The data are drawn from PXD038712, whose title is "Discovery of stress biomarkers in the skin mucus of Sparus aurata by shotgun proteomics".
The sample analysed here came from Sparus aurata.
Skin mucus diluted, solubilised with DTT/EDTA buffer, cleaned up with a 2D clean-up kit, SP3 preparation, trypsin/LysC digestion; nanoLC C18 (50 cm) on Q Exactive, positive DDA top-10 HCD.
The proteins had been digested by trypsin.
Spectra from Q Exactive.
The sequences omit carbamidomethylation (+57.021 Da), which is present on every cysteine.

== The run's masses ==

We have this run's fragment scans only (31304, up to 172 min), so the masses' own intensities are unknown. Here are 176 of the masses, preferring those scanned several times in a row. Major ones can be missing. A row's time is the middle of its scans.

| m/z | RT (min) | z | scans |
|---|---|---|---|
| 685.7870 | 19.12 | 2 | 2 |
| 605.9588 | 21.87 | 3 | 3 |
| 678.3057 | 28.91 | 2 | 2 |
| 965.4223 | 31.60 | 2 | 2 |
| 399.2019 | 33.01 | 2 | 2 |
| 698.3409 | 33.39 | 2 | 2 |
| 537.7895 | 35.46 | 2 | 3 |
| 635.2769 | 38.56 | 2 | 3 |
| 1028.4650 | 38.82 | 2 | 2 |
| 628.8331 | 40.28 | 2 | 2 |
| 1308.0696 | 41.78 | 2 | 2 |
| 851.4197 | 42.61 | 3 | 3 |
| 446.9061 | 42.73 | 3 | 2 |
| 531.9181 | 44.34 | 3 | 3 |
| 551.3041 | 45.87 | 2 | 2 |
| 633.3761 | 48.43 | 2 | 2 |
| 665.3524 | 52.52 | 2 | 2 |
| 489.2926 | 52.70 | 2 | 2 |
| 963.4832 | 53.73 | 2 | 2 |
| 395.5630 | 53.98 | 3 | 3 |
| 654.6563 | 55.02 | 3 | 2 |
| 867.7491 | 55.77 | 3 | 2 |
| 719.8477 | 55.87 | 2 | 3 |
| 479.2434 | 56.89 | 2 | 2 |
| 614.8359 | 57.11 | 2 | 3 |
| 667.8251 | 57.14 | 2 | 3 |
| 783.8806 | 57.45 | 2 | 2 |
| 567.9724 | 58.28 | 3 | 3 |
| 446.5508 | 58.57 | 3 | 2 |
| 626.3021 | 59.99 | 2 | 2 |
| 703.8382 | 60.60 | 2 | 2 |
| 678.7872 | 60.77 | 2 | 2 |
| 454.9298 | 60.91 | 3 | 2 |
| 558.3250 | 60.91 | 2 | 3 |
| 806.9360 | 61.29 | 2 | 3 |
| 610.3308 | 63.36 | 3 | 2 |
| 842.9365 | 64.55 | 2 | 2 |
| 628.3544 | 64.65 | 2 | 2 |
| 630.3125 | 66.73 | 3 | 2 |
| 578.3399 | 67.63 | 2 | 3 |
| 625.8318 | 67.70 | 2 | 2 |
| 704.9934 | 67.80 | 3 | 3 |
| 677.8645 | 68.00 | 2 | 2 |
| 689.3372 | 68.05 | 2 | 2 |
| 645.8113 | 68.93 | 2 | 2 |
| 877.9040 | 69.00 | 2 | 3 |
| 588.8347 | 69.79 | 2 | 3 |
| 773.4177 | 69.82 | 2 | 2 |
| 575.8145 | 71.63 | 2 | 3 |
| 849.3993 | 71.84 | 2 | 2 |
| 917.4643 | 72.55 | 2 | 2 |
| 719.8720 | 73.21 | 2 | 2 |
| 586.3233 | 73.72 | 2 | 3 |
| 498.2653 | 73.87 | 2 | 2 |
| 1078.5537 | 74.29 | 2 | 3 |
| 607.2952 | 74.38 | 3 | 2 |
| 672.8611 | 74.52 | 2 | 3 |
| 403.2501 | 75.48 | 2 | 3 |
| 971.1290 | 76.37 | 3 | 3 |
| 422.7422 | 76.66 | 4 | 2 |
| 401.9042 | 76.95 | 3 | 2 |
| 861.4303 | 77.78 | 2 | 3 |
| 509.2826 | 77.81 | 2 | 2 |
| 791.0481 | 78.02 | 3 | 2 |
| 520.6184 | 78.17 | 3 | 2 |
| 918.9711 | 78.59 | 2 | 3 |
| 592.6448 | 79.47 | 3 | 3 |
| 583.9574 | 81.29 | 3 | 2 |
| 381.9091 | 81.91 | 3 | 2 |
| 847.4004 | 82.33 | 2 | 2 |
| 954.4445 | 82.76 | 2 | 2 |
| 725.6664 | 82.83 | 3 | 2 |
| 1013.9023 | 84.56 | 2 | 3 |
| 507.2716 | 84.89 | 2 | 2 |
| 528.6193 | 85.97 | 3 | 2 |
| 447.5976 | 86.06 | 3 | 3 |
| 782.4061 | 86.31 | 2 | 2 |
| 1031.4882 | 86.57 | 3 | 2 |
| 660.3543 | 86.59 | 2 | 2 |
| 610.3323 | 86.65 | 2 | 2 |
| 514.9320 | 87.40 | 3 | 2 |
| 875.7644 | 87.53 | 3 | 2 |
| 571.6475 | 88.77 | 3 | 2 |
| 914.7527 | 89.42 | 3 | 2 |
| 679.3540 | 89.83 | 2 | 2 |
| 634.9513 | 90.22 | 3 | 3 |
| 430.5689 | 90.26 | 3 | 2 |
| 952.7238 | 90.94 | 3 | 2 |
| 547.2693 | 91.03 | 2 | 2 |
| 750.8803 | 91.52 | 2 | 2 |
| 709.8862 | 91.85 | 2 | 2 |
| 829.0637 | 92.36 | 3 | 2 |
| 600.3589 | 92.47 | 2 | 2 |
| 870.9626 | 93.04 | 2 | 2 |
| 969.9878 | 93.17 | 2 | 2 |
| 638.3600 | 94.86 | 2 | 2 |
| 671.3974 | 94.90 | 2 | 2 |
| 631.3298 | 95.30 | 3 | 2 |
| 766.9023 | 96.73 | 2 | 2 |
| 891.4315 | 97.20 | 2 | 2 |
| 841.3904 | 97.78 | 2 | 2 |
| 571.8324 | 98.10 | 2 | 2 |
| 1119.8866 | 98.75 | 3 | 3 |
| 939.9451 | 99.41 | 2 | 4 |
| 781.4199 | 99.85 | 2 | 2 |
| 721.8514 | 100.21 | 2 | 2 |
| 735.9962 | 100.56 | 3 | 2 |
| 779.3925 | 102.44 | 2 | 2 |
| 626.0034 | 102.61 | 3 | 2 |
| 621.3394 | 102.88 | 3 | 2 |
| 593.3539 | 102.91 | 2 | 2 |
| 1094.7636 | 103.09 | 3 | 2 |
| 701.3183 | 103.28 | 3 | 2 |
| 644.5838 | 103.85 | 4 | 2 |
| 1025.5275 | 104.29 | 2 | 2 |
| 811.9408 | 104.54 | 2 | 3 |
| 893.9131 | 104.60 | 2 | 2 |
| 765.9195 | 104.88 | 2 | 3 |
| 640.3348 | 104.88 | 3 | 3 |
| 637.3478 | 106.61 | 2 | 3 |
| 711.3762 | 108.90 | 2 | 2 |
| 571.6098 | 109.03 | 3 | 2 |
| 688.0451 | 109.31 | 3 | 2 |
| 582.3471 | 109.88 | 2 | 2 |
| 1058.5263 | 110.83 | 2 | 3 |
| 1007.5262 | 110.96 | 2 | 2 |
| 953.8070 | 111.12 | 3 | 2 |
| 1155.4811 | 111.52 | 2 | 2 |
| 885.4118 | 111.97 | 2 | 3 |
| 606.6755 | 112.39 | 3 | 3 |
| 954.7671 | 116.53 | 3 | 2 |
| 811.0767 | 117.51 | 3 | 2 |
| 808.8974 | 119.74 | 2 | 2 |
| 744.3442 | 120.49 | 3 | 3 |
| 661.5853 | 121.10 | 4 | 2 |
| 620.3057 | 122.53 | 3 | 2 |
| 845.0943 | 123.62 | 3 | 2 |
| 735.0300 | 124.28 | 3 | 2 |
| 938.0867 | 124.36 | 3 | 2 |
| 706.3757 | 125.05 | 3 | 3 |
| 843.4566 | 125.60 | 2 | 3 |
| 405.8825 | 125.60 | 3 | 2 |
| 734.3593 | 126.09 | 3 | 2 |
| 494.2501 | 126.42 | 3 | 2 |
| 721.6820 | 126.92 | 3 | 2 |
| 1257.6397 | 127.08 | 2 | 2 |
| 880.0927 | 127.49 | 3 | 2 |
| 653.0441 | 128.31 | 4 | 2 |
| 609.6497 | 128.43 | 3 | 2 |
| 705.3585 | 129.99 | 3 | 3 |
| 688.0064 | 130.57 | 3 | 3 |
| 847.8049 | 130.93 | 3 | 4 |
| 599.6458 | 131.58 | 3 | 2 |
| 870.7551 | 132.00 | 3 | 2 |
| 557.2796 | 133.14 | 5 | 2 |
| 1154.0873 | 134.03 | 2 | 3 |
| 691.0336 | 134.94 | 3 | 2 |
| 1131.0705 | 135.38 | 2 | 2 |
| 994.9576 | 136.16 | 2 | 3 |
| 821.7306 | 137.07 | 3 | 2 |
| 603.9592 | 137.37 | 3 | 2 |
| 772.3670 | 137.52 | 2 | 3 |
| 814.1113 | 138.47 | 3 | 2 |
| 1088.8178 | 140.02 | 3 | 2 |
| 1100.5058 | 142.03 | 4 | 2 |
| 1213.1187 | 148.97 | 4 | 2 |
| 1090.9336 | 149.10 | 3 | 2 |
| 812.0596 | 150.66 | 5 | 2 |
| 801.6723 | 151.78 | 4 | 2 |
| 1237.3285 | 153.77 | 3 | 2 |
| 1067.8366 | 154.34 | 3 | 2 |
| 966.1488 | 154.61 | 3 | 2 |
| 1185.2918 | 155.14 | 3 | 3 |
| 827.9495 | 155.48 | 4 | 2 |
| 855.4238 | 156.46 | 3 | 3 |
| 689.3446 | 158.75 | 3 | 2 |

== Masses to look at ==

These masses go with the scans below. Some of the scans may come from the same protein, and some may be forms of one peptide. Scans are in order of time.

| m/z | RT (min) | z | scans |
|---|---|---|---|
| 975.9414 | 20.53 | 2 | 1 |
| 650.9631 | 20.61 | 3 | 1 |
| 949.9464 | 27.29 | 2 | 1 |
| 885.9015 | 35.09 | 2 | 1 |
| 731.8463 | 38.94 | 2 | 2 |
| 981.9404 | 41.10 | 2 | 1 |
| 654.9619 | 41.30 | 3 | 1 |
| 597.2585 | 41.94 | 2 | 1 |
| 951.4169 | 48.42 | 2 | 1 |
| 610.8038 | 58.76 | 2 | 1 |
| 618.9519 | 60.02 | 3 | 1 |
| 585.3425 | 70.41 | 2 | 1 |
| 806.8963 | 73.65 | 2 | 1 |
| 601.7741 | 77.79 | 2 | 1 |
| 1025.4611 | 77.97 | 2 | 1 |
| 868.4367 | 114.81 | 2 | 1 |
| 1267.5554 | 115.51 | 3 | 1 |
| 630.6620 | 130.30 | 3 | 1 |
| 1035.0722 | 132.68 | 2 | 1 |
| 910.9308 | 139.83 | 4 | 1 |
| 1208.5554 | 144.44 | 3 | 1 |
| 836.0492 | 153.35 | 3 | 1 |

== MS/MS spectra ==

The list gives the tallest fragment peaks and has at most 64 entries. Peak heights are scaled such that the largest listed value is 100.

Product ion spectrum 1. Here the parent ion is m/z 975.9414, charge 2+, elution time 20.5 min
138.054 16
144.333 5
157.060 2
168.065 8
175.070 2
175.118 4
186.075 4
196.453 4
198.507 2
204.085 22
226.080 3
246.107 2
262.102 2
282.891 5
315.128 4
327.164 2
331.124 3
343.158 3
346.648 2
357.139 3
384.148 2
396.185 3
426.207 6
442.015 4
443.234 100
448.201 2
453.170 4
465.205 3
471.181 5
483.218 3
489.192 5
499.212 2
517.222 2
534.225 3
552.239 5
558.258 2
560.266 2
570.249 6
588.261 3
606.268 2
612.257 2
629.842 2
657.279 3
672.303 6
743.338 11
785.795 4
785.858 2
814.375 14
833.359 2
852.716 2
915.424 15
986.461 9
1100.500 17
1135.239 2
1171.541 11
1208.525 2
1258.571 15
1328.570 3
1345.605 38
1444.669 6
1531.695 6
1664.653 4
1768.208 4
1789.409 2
ID: ASSSSSVSSANATAANDPGNR
Certainty: very high
Source protein: Tripartite motif containing 36 (TRIM36, A0A671UKY0)
Marked peaks: y4 = 443.234, y14 = 1345.605, y11 = 1100.500, y13 = 1258.571, y9 = 915.424, y8 = 814.375, y12 = 1171.541, y7 = 743.338, y10 = 986.461, y15 = 1444.669, y16 = 1531.695, y6 = 672.303, y4-17 = 426.207, b6-18 = 489.192, b4-18 = 315.128, y1 = 175.118, y14-17 = 1328.570, b7-18 = 588.261, b14 = 1208.525, SS internal = 175.070, SS-18 internal = 157.060, y5 = 558.258, SSS internal = 262.102, NDPG internal = 384.148, b10-18 = 833.359, b7 = 606.268, b3 = 246.107

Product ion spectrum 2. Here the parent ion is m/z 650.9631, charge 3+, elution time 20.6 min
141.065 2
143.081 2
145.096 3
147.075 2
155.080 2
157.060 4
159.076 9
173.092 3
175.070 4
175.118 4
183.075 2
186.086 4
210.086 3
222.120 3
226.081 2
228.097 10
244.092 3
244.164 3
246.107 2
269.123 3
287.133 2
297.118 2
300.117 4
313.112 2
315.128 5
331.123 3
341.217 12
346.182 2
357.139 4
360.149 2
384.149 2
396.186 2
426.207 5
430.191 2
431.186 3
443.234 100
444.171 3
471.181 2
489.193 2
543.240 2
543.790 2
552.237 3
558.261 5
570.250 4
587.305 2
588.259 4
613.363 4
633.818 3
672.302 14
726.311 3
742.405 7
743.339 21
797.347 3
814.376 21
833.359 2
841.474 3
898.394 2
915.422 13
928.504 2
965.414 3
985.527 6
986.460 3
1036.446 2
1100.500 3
Same neutral mass as scan 1, in a different charge state and at about the same time. Shared peaks include scan 1's y4, y5, y6, y7, y8, y9, y10 and y11.
ID: ASSSSSVSSANATAANDPGNR
Certainty: very high
Source protein: Tripartite motif containing 36 (TRIM36, A0A671UKY0)
Marked peaks: y4 = 443.234, y7 = 743.339, y8 = 814.376, y6 = 672.302, y9 = 915.422, b3-18 = 228.097, b2 = 159.076, b4-18 = 315.128, y4-17 = 426.207, y5 = 558.261, SS internal = 175.070, AN internal = 186.086, SS-18 internal = 157.060, y1 = 175.118, b7-18 = 588.259, y10 = 986.460, y4^2 = 222.120, AT-28 internal = 145.096, AT internal = 173.092, PGN internal = 269.123, y8-17 = 797.347, y11 = 1100.500, b11 = 965.414, y7-17 = 726.311, y3 = 346.182, AA internal = 143.081, NDPG internal = 384.149, b2-18 = 141.065, b10-18 = 833.359, SSAN internal = 360.149, y9-17 = 898.394, b3 = 246.107, b12 = 1036.446, SS-28 internal = 147.075, b6-18 = 489.193, PG internal = 155.080, NAT internal = 287.133

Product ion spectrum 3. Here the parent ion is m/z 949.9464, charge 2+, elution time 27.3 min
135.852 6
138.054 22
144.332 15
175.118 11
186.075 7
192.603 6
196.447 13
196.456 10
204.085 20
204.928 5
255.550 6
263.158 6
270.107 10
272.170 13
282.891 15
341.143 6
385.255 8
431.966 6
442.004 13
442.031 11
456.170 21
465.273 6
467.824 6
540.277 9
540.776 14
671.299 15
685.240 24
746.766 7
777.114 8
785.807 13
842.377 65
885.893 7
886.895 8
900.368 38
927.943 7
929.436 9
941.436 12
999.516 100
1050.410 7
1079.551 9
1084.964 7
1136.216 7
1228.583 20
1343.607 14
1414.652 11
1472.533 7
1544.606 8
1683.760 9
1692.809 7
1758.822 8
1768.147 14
ID: KSPGDADGGDPGSSQGTLPR
Certainty: high
Source protein: Uncharacterized LOC115591284 (LOC115591284, A0A671UTC1)
Marked peaks: y10 = 999.516, y18^2 = 842.377, b10 = 900.368, PGDAD internal = 456.170, y13 = 1228.583, b7 = 671.299, y14 = 1343.607, y2 = 272.170, precursor-17^2 = 941.436, y1 = 175.118, y15 = 1414.652, PGD internal = 270.107, y18 = 1683.760, y3 = 385.255, y19^2 = 885.893, PGDA internal = 341.143

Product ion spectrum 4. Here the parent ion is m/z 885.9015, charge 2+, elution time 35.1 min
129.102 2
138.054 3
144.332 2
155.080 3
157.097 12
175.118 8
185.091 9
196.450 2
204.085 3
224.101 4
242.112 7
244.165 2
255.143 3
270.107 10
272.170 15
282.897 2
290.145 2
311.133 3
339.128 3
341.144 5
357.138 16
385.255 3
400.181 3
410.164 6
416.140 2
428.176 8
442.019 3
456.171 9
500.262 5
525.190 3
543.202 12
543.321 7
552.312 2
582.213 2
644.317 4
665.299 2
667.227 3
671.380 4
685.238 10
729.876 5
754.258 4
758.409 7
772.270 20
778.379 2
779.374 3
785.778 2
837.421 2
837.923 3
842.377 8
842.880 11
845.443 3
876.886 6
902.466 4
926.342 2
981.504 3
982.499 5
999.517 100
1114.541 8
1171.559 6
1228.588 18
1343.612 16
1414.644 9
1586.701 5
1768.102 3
Compared with scan 3, this peptide measures about 128.09 Da lighter. Shared peaks include that scan's y1, y2, y3, y10, y13, y14, y15 and y18^2. Shifted by that mass: scan 3's b7 to 543.202 (b6 here), b10 to 772.270 (b9 here).
ID: SPGDADGGDPGSSQGTLPR
Certainty: very high
Source protein: Uncharacterized LOC115591284 (LOC115591284, A0A671UTC1)
Marked peaks: y10 = 999.517, b9 = 772.270, y13 = 1228.588, y14 = 1343.612, b4 = 357.138, y2 = 272.170, a2 = 157.097, b6 = 543.202, y18^2 isotope = 842.880, PGD internal = 270.107, y15 = 1414.644, PGDAD internal = 456.171, b2 = 185.091, b5 = 428.176, y1 = 175.118, y18^2 = 842.377, y11 = 1114.541, y5 = 543.321, b3 = 242.112, y7 = 758.409, b5-18 = 410.164, y12 = 1171.559, precursor-18^2 = 876.886, y10^2 = 500.262, y10-17 = 982.499, PGDA internal = 341.144, y17 = 1586.701, b3-18 = 224.101, y9 = 902.466, b9-18 = 754.258, y6 = 671.380, PG internal = 155.080, a5 = 400.181, b4-18 = 339.128, y8 = 845.443, y3 = 385.255, b6-18 = 525.190, y2-17 = 255.143, y10-18 = 981.504, b7-18 = 582.213, b11 = 926.342

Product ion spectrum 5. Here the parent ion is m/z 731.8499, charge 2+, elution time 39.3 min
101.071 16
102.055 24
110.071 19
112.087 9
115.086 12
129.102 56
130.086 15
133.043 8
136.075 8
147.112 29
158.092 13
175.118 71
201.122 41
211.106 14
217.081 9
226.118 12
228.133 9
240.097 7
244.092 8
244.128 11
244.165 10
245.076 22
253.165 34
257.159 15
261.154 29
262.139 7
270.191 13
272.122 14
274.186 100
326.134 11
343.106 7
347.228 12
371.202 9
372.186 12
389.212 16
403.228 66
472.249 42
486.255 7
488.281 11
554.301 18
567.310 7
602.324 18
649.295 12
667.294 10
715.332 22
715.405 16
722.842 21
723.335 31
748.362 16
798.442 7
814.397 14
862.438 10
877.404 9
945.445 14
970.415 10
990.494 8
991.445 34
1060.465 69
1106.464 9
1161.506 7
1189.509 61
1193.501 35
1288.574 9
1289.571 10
ID: IRSDNEVMDEVR
Certainty: very high
Source protein: Uncharacterized LOC115591284 (LOC115591284, A0A671UTC1)
Marked peaks: y2 = 274.186, y1 = 175.118, b9 = 1060.465, y3 = 403.228, b10 = 1189.509, b4 = 472.249, y10 = 1193.501, y8 = 991.445, b2-17 = 253.165, precursor-17^2 = 723.335, immonium E = 102.055, DE internal = 245.076, b6 = 715.332, precursor-18^2 = 722.842, y6 = 748.362, y2-17 = 257.159, b8 = 945.445, b7 = 814.397, b2 = 270.191, y1-17 = 158.092, y5 = 649.295, b11 isotope = 1289.571, DE-28 internal = 217.081, immonium R-17 = 112.087, y9 = 1106.464, b11 = 1288.574, y7 = 877.404, NE internal = 244.092

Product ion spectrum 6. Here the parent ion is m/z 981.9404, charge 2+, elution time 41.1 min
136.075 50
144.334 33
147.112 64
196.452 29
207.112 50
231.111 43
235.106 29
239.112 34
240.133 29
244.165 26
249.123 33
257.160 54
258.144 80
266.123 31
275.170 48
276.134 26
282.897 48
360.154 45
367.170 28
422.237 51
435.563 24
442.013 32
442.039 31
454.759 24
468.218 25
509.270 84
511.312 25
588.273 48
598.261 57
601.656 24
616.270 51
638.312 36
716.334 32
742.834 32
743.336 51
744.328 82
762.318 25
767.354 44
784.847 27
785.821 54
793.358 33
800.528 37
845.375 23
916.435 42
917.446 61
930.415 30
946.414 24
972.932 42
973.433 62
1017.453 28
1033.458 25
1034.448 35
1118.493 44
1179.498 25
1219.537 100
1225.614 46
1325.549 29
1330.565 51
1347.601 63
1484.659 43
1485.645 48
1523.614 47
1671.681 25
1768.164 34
ID: FTETHQTTSYEESFQK
Certainty: very high
Source protein: Uncharacterized LOC115591284 (LOC115591284, A0A671UTC1)
Marked peaks: y10 = 1219.537, y4 = 509.270, b6 = 744.328, y2-17 = 258.144, y1 = 147.112, y11 = 1347.601, precursor-18^2 isotope = 973.433, b5-18 = 598.261, y2-18 = 257.160, b5 = 616.270, y12^2 isotope = 743.336, y11-17 = 1330.565, y3 = 422.237, SF-28 internal = 207.112, immonium Y = 136.075, y2 = 275.170, a5 = 588.273, b13-18 = 1523.614, b3-18 = 360.154, y9 = 1118.493, y6 = 767.354, y12 = 1484.659, b2-18 = 231.111, precursor-18^2 = 972.932, y5 = 638.312, TH internal = 239.112, b2 = 249.123, y13^2 = 793.358, a6 = 716.334, y12^2 = 742.834, HQ internal = 266.123, y7 = 930.415, b11 = 1325.549, SF internal = 235.106, THQ internal = 367.170, y8 = 1017.453, y13-17^2 = 784.847, FQ internal = 276.134, THQT internal = 468.218, b14-17 = 1671.681, b13-18^2 = 762.318, b10-17 = 1179.498, b9 = 1033.458, b8 = 946.414, b7 = 845.375

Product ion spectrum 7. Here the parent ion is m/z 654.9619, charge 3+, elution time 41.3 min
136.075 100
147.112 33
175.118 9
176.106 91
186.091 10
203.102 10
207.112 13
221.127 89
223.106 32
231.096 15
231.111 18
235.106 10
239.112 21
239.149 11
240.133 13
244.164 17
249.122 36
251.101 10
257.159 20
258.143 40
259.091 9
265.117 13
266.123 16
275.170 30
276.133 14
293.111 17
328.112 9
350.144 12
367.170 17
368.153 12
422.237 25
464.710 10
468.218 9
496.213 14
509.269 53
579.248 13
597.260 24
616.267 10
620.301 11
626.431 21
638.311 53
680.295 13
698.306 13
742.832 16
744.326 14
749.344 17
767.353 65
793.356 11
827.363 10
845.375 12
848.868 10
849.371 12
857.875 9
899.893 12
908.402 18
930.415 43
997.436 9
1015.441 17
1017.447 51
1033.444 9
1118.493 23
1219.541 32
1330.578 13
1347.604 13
The same neutral mass as scan 6, in a different charge state and at about the same time. Recurring here: scan 6's y6, y7, y8, y9, y10, y11, y12^2 and y13^2.
ID: FTETHQTTSYEESFQK
Certainty: very high
Source protein: Uncharacterized LOC115591284 (LOC115591284, A0A671UTC1)
Marked peaks: immonium Y = 136.075, a2 = 221.127, y6 = 767.353, y5 = 638.311, y4 = 509.269, y8 = 1017.447, y7 = 930.415, y2-17 = 258.143, b2 = 249.122, y1 = 147.112, y10 = 1219.541, SY-28 internal = 223.106, y2 = 275.170, y3 = 422.237, y9 = 1118.493, TH internal = 239.112, y2-18 = 257.159, y15^2 = 908.402, b2-18 = 231.111, y6-18 = 749.344, THQ internal = 367.170, YE internal = 293.111, b9-18 = 1015.441, HQ internal = 266.123, y12^2 = 742.832, TE internal = 231.096, FQ internal = 276.133, b6 = 744.326, ETHQ internal = 496.213, y11 = 1347.604, SF-28 internal = 207.112, YE-28 internal = 265.117, y11-17 = 1330.578, ETH-18 internal = 350.144, y14-17^2 = 849.371, b7 = 845.375, ETH internal = 368.153, y5-18 = 620.301, y13^2 = 793.356, b8-18^2 = 464.710, y14-18^2 = 848.868, SY internal = 251.101, b7-18 = 827.363, TT internal = 203.102, SF internal = 235.106, b5 = 616.267, y14^2 = 857.875, b9 = 1033.444, EE internal = 259.091, THQT internal = 468.218

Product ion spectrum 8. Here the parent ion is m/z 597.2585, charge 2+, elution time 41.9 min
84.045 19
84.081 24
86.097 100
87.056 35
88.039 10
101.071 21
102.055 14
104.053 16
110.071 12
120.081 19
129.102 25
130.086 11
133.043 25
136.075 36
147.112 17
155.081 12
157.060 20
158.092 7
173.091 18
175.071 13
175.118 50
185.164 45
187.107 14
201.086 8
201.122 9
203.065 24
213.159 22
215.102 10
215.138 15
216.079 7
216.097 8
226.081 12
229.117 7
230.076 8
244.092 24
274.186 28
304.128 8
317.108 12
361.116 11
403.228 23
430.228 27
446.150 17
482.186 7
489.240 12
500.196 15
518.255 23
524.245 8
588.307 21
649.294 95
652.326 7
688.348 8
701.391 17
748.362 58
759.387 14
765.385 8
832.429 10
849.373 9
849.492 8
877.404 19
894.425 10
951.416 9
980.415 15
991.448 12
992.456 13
Compared with scan 5, the neutral mass is about 269.18 Da lighter. The peaks in common include scan 5's y1, y2, y3, y5, y6, y7 and y8. Moved by the same mass: scan 5's b4 to 203.065 (b2 here), b6 to 446.150 (b4 here).
ID: SDNEVMDEVR
Certainty: very high
Source protein: Uncharacterized LOC115591284 (LOC115591284, A0A671UTC1)
Marked peaks: y5 = 649.294, y6 = 748.362, y1 = 175.118, immonium N = 87.056, y2 = 274.186, b2 = 203.065, y3 = 403.228, y4 = 518.255, y7 = 877.404, immonium E-18 = 84.045, b4 = 446.150, immonium M = 104.053, immonium E = 102.055, a2 = 175.071, b3 = 317.108, y8 = 991.448, immonium D = 88.039, y1-17 = 158.092
Probable second peptide in the scan: AECMLVQADR (2+), giving b2 = 201.086, b3 = 361.116, y4 = 489.240, y5 = 588.307, y6 = 701.391, y7 = 832.429, y8 = 992.456

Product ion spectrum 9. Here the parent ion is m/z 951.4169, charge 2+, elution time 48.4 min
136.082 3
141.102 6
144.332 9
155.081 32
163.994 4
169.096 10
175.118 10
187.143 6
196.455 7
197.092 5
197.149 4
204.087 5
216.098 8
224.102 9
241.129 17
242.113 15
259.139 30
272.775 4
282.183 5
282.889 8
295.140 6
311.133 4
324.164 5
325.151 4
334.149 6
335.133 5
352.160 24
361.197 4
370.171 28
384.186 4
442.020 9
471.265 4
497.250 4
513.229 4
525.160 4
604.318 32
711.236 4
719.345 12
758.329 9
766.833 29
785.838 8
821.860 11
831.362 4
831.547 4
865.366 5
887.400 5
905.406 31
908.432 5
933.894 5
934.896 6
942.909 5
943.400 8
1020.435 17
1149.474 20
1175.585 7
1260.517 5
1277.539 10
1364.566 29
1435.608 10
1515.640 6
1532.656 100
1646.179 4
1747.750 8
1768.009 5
ID: GPSQPASQEDGEDSGVWR
Certainty: very high
Source protein: Tripartite motif containing 36 (TRIM36, A0A671UKY0)
Marked peaks: y14 = 1532.656, b2 = 155.081, y5 = 604.318, y8 = 905.406, y14^2 = 766.833, y12 = 1364.566, b4 = 370.171, b4-18 = 352.160, y10 = 1149.474, y9 = 1020.435, b3 = 242.113, y6 = 719.345, y15-18^2 = 821.860, y11 = 1277.539, y13 = 1435.608, PA internal = 169.096, y1 = 175.118, b3-18 = 224.102, SQ internal = 216.098, y16 = 1747.750, PA-28 internal = 141.102, y14-17 = 1515.640, precursor-17^2 = 942.909, y11-17 = 1260.517, y8-18 = 887.400, b9-17 = 865.366, y2 = 361.197, SQPA internal = 384.186, y7-17 = 831.362, PASQE internal = 513.229

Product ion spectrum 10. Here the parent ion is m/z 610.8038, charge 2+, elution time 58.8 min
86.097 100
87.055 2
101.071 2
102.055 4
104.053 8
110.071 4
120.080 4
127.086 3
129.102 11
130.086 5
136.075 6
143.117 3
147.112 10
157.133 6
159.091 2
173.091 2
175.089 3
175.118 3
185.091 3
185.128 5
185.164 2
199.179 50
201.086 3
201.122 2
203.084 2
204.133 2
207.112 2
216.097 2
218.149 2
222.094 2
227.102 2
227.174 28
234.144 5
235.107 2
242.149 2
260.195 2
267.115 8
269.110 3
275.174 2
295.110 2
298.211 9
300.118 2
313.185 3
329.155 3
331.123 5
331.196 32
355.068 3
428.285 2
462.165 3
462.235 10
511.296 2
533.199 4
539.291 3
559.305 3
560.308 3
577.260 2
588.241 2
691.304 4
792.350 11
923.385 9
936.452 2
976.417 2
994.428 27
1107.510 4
ID: ILAMTNDMPSK
Certainty: very high
Source protein: Uncharacterized LOC115591284 (LOC115591284, A0A671UTC1)
Marked peaks: immonium L/I = 86.097, a2 = 199.179, y3 = 331.196, b2 = 227.174, y9 = 994.428, y1-18 = 129.102, y7 = 792.350, y4 = 462.235, y1 = 147.112, b3 = 298.211, y8 = 923.385, immonium M = 104.053, LA-28 internal = 157.133, LA internal = 185.128, y2 = 234.144, y1-17 = 130.086, TND internal = 331.123, y10 = 1107.510, y6 = 691.304, y3-18 = 313.185, MTND internal = 462.165, AM-28 internal = 175.089, PS internal = 185.091, y9-18 = 976.417, y5 = 577.260, AM internal = 203.084, immonium N = 87.055, TN internal = 216.097

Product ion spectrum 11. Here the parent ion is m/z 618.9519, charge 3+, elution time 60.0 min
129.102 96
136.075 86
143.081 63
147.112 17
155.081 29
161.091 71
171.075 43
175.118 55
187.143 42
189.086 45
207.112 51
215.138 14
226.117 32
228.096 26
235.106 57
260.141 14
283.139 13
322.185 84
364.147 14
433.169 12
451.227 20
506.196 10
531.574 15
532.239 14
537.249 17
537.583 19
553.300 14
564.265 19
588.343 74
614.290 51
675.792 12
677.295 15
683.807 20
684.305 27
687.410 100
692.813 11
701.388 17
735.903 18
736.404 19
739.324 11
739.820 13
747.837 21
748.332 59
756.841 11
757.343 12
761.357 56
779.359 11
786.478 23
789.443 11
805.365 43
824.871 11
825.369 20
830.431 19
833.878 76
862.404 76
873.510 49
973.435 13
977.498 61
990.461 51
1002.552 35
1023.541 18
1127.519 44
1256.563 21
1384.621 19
ID: STGPQQEHQTFYEFR
Certainty: very high
Source protein: Nipsnap homolog 3A (C. elegans) (NIPSNAP3B, A0A671TW62)
Marked peaks: immonium Y = 136.075, y2 = 322.185, y13^2 = 833.878, y6 = 862.404, a2 = 161.091, y11-17^2 = 748.332, y5 = 761.357, y1 = 175.118, y7 = 990.461, y4 = 614.290, b2 = 189.086, y8 = 1127.519, b2-18 = 171.075, y12^2 = 805.365, y3^2 = 226.117, GP internal = 155.081, y10-17^2 = 684.305, b3-18 = 228.096, y11-18^2 = 747.837, y9 = 1256.563, y10-18^2 = 683.807, y3 = 451.227, y13-17^2 = 825.369, y8^2 = 564.265, y12^3 isotope = 537.583, y10 = 1384.621, y12^3 = 537.249, GPQ internal = 283.139, y7-17 = 973.435, y11^2 isotope = 757.343, y13-18^2 = 824.871, y10^2 = 692.813, y11^2 = 756.841

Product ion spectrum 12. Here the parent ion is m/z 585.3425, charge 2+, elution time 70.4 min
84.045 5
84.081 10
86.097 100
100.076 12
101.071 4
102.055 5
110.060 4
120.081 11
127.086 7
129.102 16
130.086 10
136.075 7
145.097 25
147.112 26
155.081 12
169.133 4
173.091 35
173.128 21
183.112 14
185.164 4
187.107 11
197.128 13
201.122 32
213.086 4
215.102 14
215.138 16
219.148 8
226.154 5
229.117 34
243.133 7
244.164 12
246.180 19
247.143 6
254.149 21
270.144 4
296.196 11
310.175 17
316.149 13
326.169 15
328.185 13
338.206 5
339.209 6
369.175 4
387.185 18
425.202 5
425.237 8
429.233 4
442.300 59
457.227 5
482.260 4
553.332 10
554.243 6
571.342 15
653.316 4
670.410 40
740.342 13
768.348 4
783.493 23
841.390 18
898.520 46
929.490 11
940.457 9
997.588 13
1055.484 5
ID: ATVDIVEPVVK
Certainty: very high
Source protein: Uncharacterized LOC115591284 (LOC115591284, A0A671UTC1)
Marked peaks: immonium L/I = 86.097, y4 = 442.300, y8 = 898.520, y6 = 670.410, b2 = 173.091, DI internal = 229.117, TV internal = 201.122, y1 = 147.112, a2 = 145.097, y7 = 783.493, b3-18 = 254.149, TV-28 internal = 173.128, y2 = 246.180, b4 = 387.185, y1-18 = 129.102, y5 = 571.342, VEP internal = 326.169, VD internal = 215.102, TV-18 internal = 183.112, TVD internal = 316.149, y9 = 997.588, PV internal = 197.128, VDI internal = 328.185, b2-18 = 155.081, a3 = 244.164, PVV internal = 296.196, VD-28 internal = 187.107, y1-17 = 130.086, immonium K-17 = 84.081, y5-18 = 553.332, VEPV internal = 425.237, immonium E-18 = 84.045, immonium E = 102.055, DIVE internal = 457.227, PV-28 internal = 169.133, b4-18 = 369.175, b5-18 = 482.260, TVDI internal = 429.233

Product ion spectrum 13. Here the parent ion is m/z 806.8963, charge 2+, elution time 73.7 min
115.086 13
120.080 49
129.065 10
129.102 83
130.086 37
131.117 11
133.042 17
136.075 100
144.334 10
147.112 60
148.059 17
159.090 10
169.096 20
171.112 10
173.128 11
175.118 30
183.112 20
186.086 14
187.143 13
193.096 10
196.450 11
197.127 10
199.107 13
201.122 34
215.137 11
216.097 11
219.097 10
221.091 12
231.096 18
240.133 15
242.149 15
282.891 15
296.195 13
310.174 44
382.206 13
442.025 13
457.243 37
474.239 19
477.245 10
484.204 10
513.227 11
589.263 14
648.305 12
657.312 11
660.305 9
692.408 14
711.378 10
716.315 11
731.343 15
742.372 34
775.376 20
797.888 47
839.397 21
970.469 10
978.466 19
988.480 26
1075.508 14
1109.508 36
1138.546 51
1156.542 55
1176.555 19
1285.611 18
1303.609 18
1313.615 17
ID: EPTLDRETVDFYK
Certainty: high
Source protein: Uncharacterized LOC115591284 (LOC115591284, A0A671UTC1)
Marked peaks: immonium Y = 136.075, y1-18 = 129.102, y1 = 147.112, b10 = 1156.542, immonium F = 120.080, precursor-18^2 = 797.888, y2 = 310.174, y3 = 457.243, y1-17 = 130.086, y12^2 = 742.372, TV internal = 201.122, TV-18 internal = 183.112, b11-18 = 1285.611, ET internal = 231.096, b11 = 1303.609, TL-28 internal = 187.143, a2 = 199.107, TV-28 internal = 173.128, TL internal = 215.137, TL-18 internal = 197.127

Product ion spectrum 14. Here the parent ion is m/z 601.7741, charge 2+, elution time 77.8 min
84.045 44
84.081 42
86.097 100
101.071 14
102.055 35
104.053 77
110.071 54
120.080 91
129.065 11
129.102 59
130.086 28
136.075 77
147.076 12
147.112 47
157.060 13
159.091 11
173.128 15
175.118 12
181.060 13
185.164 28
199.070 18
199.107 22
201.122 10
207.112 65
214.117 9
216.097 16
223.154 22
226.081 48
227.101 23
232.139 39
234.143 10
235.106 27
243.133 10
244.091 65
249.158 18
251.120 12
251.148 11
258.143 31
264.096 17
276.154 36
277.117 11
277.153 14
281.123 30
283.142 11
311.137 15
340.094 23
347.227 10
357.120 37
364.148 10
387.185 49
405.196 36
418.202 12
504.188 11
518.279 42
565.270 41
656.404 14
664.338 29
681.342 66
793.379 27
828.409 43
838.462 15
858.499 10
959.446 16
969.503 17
ID: ENMFYIEEK
Certainty: very high
Source protein: Uncharacterized LOC115591284 (LOC115591284, A0A671UTC1)
Marked peaks: immonium L/I = 86.097, immonium F = 120.080, immonium Y = 136.075, immonium M = 104.053, y5 = 681.342, b2 = 244.091, y1-18 = 129.102, y3-18 = 387.185, b2-18 = 226.081, y1 = 147.112, immonium E-18 = 84.045, y6 = 828.409, immonium K-17 = 84.081, y4 = 518.279, b3-18 = 357.120, y2 = 276.154, y3 = 405.196, a1 = 102.055, y2-18 = 258.143, y1-17 = 130.086, YI-28 internal = 249.158, a2 = 216.097, y7 = 959.446, FY internal = 311.137, YI internal = 277.153, b4-18 = 504.188, FY-28 internal = 283.142, IE internal = 243.133

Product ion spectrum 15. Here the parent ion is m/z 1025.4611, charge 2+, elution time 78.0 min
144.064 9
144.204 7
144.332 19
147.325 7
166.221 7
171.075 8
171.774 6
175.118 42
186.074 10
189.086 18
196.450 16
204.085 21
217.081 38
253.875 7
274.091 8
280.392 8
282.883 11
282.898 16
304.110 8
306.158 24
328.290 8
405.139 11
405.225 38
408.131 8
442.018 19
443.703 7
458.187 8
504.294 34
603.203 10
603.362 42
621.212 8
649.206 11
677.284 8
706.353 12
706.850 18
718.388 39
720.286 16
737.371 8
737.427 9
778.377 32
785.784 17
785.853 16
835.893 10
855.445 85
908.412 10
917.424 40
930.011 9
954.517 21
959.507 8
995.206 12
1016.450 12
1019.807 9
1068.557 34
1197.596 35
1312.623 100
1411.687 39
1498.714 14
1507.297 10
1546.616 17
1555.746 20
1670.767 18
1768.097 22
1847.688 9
ID: SEYDGSVDENVHDVVVMR
Certainty: very high
Source protein: Uncharacterized LOC115591284 (LOC115591284, A0A671UTC1)
Marked peaks: y11 = 1312.623, y7 = 855.445, y5 = 603.362, y1 = 175.118, y16^2 = 917.424, y12 = 1411.687, y6 = 718.388, y3 = 405.225, b2 = 217.081, y10 = 1197.596, y9 = 1068.557, y4 = 504.294, y14^2 = 778.377, y2 = 306.158, y8 = 954.517, y14 = 1555.746, a2 = 189.086, y12^2 isotope = 706.850, y15 = 1670.767, b14 = 1546.616, b7-18 = 720.286, y13 = 1498.714, precursor-18^2 = 1016.450, y12^2 = 706.353, y16-18^2 = 908.412, y15^2 = 835.893, b6-18 = 621.212, VDEN internal = 458.187

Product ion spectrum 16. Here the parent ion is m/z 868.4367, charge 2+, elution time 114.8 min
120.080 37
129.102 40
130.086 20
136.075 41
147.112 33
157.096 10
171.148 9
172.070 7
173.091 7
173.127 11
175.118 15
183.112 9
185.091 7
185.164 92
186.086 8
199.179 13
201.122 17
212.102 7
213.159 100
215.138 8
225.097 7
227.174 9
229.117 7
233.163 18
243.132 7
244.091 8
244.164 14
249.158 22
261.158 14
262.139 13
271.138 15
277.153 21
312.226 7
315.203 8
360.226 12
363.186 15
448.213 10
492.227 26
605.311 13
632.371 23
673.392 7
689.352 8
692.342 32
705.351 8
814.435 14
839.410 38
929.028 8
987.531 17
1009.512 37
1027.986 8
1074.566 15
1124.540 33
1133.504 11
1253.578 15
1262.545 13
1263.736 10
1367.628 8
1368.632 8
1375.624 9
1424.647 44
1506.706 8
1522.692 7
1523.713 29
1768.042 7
ID: IVVGNEDGLFSIETDK
Certainty: high
Source protein: Uncharacterized LOC115591284 (LOC115591284, A0A671UTC1)
Marked peaks: b2 = 213.159, a2 = 185.164, y13 = 1424.647, y1-18 = 129.102, y7 = 839.410, y9 = 1009.512, immonium F = 120.080, y1 = 147.112, y10 = 1124.540, y6 = 692.342, y14 = 1523.713, y4 = 492.227, y1-17 = 130.086, LF-28 internal = 233.163, SI internal = 201.122, y11 = 1253.578, y3 = 363.186, VGN internal = 271.138, LF internal = 261.158, y5 = 605.311, y2 = 262.139, SI-28 internal = 173.127, VG internal = 157.096, SI-18 internal = 183.112, y12 isotope = 1368.632, NE internal = 244.091, y12 = 1367.628, IE-28 internal = 215.138, IE internal = 243.132, b3 = 312.226, GN internal = 172.070

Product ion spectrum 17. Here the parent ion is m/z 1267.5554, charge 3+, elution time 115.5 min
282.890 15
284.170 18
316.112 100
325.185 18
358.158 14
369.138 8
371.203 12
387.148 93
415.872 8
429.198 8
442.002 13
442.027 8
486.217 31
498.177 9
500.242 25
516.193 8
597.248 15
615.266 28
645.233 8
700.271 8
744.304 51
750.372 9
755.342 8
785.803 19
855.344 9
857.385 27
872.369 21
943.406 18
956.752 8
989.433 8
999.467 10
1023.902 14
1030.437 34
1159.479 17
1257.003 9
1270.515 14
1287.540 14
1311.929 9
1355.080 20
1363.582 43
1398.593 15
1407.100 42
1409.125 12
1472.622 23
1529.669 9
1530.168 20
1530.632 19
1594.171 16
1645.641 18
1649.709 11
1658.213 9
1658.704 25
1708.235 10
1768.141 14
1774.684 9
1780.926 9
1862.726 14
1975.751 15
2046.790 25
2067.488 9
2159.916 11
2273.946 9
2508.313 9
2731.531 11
ID: DEAAVEEIMSPVQQNIANSEDQDQESAQEDESHK
Certainty: high
Source protein: Uncharacterized LOC115591284 (LOC115591284, A0A671UTC1)
Marked peaks: b3 = 316.112, b4 = 387.148, b7 = 744.304, y24^2 = 1363.582, y25^2 = 1407.100, y9 = 1030.437, b5 = 486.217, b6 = 615.266, b8 = 857.385, y4 = 500.242, y29^2 isotope = 1658.704, y18 = 2046.790, y26^2 = 1472.622, y7 = 872.369, y24-17^2 = 1355.080, y13 = 1530.632, y2 = 284.170, PVQ internal = 325.185, y8 = 943.406, y14 = 1645.641, y10 = 1159.479, y25-17^2 = 1398.593, y17 = 1975.751, b6-18 = 597.248, VEE internal = 358.158, y18^2 = 1023.902, y11 = 1287.540, y11-17 = 1270.515, y3 = 371.203, y7-17 = 855.344, y22-17^2 = 1257.003, y15 = 1774.684, y29^2 = 1658.213, y20 = 2273.946, b4-18 = 369.138, AVEE internal = 429.198

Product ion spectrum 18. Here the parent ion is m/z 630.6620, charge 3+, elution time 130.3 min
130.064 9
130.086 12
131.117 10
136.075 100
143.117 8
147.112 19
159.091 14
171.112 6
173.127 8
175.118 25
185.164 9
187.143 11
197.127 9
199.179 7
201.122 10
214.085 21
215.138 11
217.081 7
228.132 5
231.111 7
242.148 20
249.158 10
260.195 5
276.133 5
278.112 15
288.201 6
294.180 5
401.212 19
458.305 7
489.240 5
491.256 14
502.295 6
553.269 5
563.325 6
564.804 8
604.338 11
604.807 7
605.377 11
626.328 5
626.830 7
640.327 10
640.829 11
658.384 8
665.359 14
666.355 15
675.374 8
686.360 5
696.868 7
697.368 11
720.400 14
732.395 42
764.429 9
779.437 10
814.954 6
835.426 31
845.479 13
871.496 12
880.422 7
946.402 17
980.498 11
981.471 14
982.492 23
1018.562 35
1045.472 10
ID: TLSHNLLMSEVYNQLK
Certainty: very high
Source protein: Cullin-4B (CUL4B, A0A671WYG6)
Marked peaks: immonium Y = 136.075, y1 = 147.112, b6 = 666.355, y5 = 665.359, y1-17 = 130.086, y8 = 980.498, a2 = 187.143, b2 = 215.138, b7 = 779.437, b2-18 = 197.127, y6 = 764.429, y4 = 502.295, b5 = 553.269, y2 = 260.195

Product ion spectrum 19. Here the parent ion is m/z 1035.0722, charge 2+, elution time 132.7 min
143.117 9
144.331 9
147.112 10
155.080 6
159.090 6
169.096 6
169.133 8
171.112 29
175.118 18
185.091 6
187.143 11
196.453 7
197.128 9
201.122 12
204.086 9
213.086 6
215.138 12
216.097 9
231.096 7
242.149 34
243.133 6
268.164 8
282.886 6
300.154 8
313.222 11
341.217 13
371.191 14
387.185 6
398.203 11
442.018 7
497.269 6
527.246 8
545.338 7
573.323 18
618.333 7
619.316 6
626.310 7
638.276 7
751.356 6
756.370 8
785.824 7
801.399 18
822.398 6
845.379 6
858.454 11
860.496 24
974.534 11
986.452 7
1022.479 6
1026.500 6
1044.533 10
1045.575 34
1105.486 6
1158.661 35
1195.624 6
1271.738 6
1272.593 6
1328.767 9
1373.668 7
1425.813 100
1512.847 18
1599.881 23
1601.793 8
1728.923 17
ID: VAAVESSPGIIANPFATGIVR
Certainty: very high
Source protein: Protein scribble homolog (SCRIB, A0A671XUT5)
Marked peaks: y14 = 1425.813, y11 = 1158.661, b3 = 242.149, y10 = 1045.575, b2 = 171.112, y8 = 860.496, y16 = 1599.881, y15 = 1512.847, y1 = 175.118, y17 = 1728.923, AAVE internal = 371.191, b4 = 341.217, y9 = 974.534, a4 = 313.222, y13 = 1328.767, a2 = 143.117, AVE internal = 300.154, PGI internal = 268.164, y5 = 545.338, b7-18 = 626.310, PG internal = 155.080, SP internal = 185.091, y12 = 1271.738, AVES internal = 387.185

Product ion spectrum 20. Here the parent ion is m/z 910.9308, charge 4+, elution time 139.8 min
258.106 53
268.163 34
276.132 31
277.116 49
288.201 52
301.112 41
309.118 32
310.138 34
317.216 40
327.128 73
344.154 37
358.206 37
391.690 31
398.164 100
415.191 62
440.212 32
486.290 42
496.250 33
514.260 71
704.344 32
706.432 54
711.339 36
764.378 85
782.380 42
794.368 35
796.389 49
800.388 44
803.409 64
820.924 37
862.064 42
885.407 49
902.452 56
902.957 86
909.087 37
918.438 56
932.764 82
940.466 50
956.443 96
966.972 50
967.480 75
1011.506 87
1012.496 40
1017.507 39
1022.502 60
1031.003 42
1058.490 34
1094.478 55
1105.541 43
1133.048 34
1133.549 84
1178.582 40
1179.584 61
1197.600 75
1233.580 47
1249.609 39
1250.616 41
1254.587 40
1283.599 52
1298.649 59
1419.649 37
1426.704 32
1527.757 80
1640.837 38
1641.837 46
ID: QSQAVQSAFEGNEGFQEYLTQTSVAHLEEDAVK
Certainty: very high
Source protein: Uncharacterized LOC115591284 (LOC115591284, A0A671UTC1)
Marked peaks: b4-17 = 398.164, y9 = 1011.506, y16^2 isotope = 902.957, y14^2 = 764.378, y20^2 isotope = 1133.549, y14 = 1527.757, y17^2 isotope = 967.480, y11 = 1197.600, b3-17 = 327.128, b5 = 514.260, y7 = 803.409, b4 = 415.191, y11-18 = 1179.584, y12 = 1298.649, y16^2 = 902.452, QE internal = 258.106, y8 = 940.466, y17^2 = 966.972, FE internal = 277.116, y15 isotope = 1641.837, b8 = 800.388, y18^2 = 1031.003, b8-18 = 782.380, EGN internal = 301.112, y22^2 = 1254.587, y3 = 317.216, y15 = 1640.837, y15^2 = 820.924, b26^2 = 1419.649, b3 = 344.154, b7-18 = 711.339, b10-18 = 1058.490, y20^2 = 1133.048, b5-18 = 496.250, y13 = 1426.704, FQ internal = 276.132

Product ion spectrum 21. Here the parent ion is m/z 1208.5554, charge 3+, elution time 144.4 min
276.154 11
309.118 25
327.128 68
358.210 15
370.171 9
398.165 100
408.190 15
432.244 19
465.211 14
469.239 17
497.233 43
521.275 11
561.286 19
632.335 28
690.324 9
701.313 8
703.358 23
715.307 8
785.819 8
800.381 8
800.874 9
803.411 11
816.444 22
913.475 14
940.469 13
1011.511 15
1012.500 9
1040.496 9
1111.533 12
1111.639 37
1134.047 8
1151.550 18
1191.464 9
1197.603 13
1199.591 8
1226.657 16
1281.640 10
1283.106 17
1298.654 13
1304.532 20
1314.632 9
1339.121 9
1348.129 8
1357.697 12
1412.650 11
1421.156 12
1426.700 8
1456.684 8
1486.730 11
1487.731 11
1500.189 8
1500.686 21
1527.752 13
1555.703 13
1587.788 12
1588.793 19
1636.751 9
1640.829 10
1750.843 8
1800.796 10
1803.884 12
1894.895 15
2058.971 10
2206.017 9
Compared with scan 20, this peptide measures about 17.05 Da lighter. Recurring here: that scan's y7, y8, y9, y11, y12, y13, y14 and y15.
ID: (pyro)-QSQAVQSAFEGNEGFQEYLTQTSVAHLEEDAVK
Certainty: high
Source protein: Uncharacterized LOC115591284 (LOC115591284, A0A671UTC1)
Marked peaks: b4 = 398.165, b3 = 327.128, b5 = 497.233, b3-18 = 309.118, y27^2 isotope = 1500.686, y5 = 561.286, y4 = 432.244, y23^2 = 1283.106, a5 = 469.239, y9 = 1011.511, y28-17^2 = 1555.703, y8 = 940.469, y12 = 1298.654, y14 = 1527.752, y11 = 1197.603, y25^2 = 1421.156, y16 = 1803.884, y25-17^2 = 1412.650, y7 = 803.411, y15 = 1640.829, y12-17 = 1281.640, a4 = 370.171, y6 = 690.324, y24-17^2 = 1339.121, y13 = 1426.700, y27^2 = 1500.189, y26^2 = 1456.684

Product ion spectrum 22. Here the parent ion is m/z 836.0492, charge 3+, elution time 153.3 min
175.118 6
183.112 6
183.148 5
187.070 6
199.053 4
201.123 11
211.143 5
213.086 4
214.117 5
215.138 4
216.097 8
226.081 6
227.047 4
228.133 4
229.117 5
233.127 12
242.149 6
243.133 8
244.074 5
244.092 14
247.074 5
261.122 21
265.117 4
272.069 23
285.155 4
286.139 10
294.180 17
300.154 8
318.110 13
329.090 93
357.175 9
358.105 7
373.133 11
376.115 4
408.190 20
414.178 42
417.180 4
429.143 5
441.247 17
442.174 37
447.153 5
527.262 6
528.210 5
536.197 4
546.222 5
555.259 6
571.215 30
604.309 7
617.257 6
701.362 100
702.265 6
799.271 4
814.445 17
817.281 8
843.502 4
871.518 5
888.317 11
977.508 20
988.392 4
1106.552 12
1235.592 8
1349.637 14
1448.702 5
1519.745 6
ID: no confident match

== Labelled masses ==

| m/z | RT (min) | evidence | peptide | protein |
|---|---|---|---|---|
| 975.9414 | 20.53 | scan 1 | ASSSSSVSSANATAANDPGNR | TRIM36 |
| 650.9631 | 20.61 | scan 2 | ASSSSSVSSANATAANDPGNR | TRIM36 |
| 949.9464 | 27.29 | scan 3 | KSPGDADGGDPGSSQGTLPR | Uncharacterized LOC115591284 (A0A671UTC1) |
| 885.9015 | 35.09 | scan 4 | SPGDADGGDPGSSQGTLPR | Uncharacterized LOC115591284 (A0A671UTC1) |
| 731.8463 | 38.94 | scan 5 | IRSDNEVMDEVR | Uncharacterized LOC115591284 (A0A671UTC1) |
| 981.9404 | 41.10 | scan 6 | FTETHQTTSYEESFQK | Uncharacterized LOC115591284 (A0A671UTC1) |
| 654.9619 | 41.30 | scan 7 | FTETHQTTSYEESFQK | Uncharacterized LOC115591284 (A0A671UTC1) |
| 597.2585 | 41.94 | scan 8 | SDNEVMDEVR | Uncharacterized LOC115591284 (A0A671UTC1) |
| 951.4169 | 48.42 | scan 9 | GPSQPASQEDGEDSGVWR | TRIM36 |
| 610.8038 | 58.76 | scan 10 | ILAMTNDMPSK | Uncharacterized LOC115591284 (A0A671UTC1) |
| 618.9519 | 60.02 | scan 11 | STGPQQEHQTFYEFR | NIPSNAP3B |
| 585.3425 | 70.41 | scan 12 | ATVDIVEPVVK | Uncharacterized LOC115591284 (A0A671UTC1) |
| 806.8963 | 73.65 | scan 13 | EPTLDRETVDFYK | Uncharacterized LOC115591284 (A0A671UTC1) |
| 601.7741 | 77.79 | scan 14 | ENMFYIEEK | Uncharacterized LOC115591284 (A0A671UTC1) |
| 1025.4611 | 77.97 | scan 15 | SEYDGSVDENVHDVVVMR | Uncharacterized LOC115591284 (A0A671UTC1) |
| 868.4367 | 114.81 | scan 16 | IVVGNEDGLFSIETDK | Uncharacterized LOC115591284 (A0A671UTC1) |
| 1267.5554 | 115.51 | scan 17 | DEAAVEEIMSPVQQNIANSEDQDQESAQEDESHK | Uncharacterized LOC115591284 (A0A671UTC1) |
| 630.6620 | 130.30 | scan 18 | TLSHNLLMSEVYNQLK | CUL4B |
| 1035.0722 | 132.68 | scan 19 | VAAVESSPGIIANPFATGIVR | SCRIB |
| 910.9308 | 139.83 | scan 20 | QSQAVQSAFEGNEGFQEYLTQTSVAHLEEDAVK | Uncharacterized LOC115591284 (A0A671UTC1) |
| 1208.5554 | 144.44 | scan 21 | (pyro)-QSQAVQSAFEGNEGFQEYLTQTSVAHLEEDAVK | Uncharacterized LOC115591284 (A0A671UTC1) |
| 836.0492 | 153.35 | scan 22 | unlabelled | - |

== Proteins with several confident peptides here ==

- Scans 1, 2 and 9: 2 peptides of Tripartite motif containing 36 (TRIM36, A0A671UKY0). These scans cover residues 604-621 and 806-826 of its 892 residues.
- Scans 3, 4, 5, 6, 7, 8, 10, 12, 13, 14, 15, 16, 17, 20 and 21: 13 peptides of Uncharacterized LOC115591284 (LOC115591284, A0A671UTC1). These scans cover residues 62-73, 194-202, 210-222, 260-277, 297-312, 588-598, 831-846, 980-990, 1303-1322, 1500-1532 and 1968-2001 of its 2029 residues.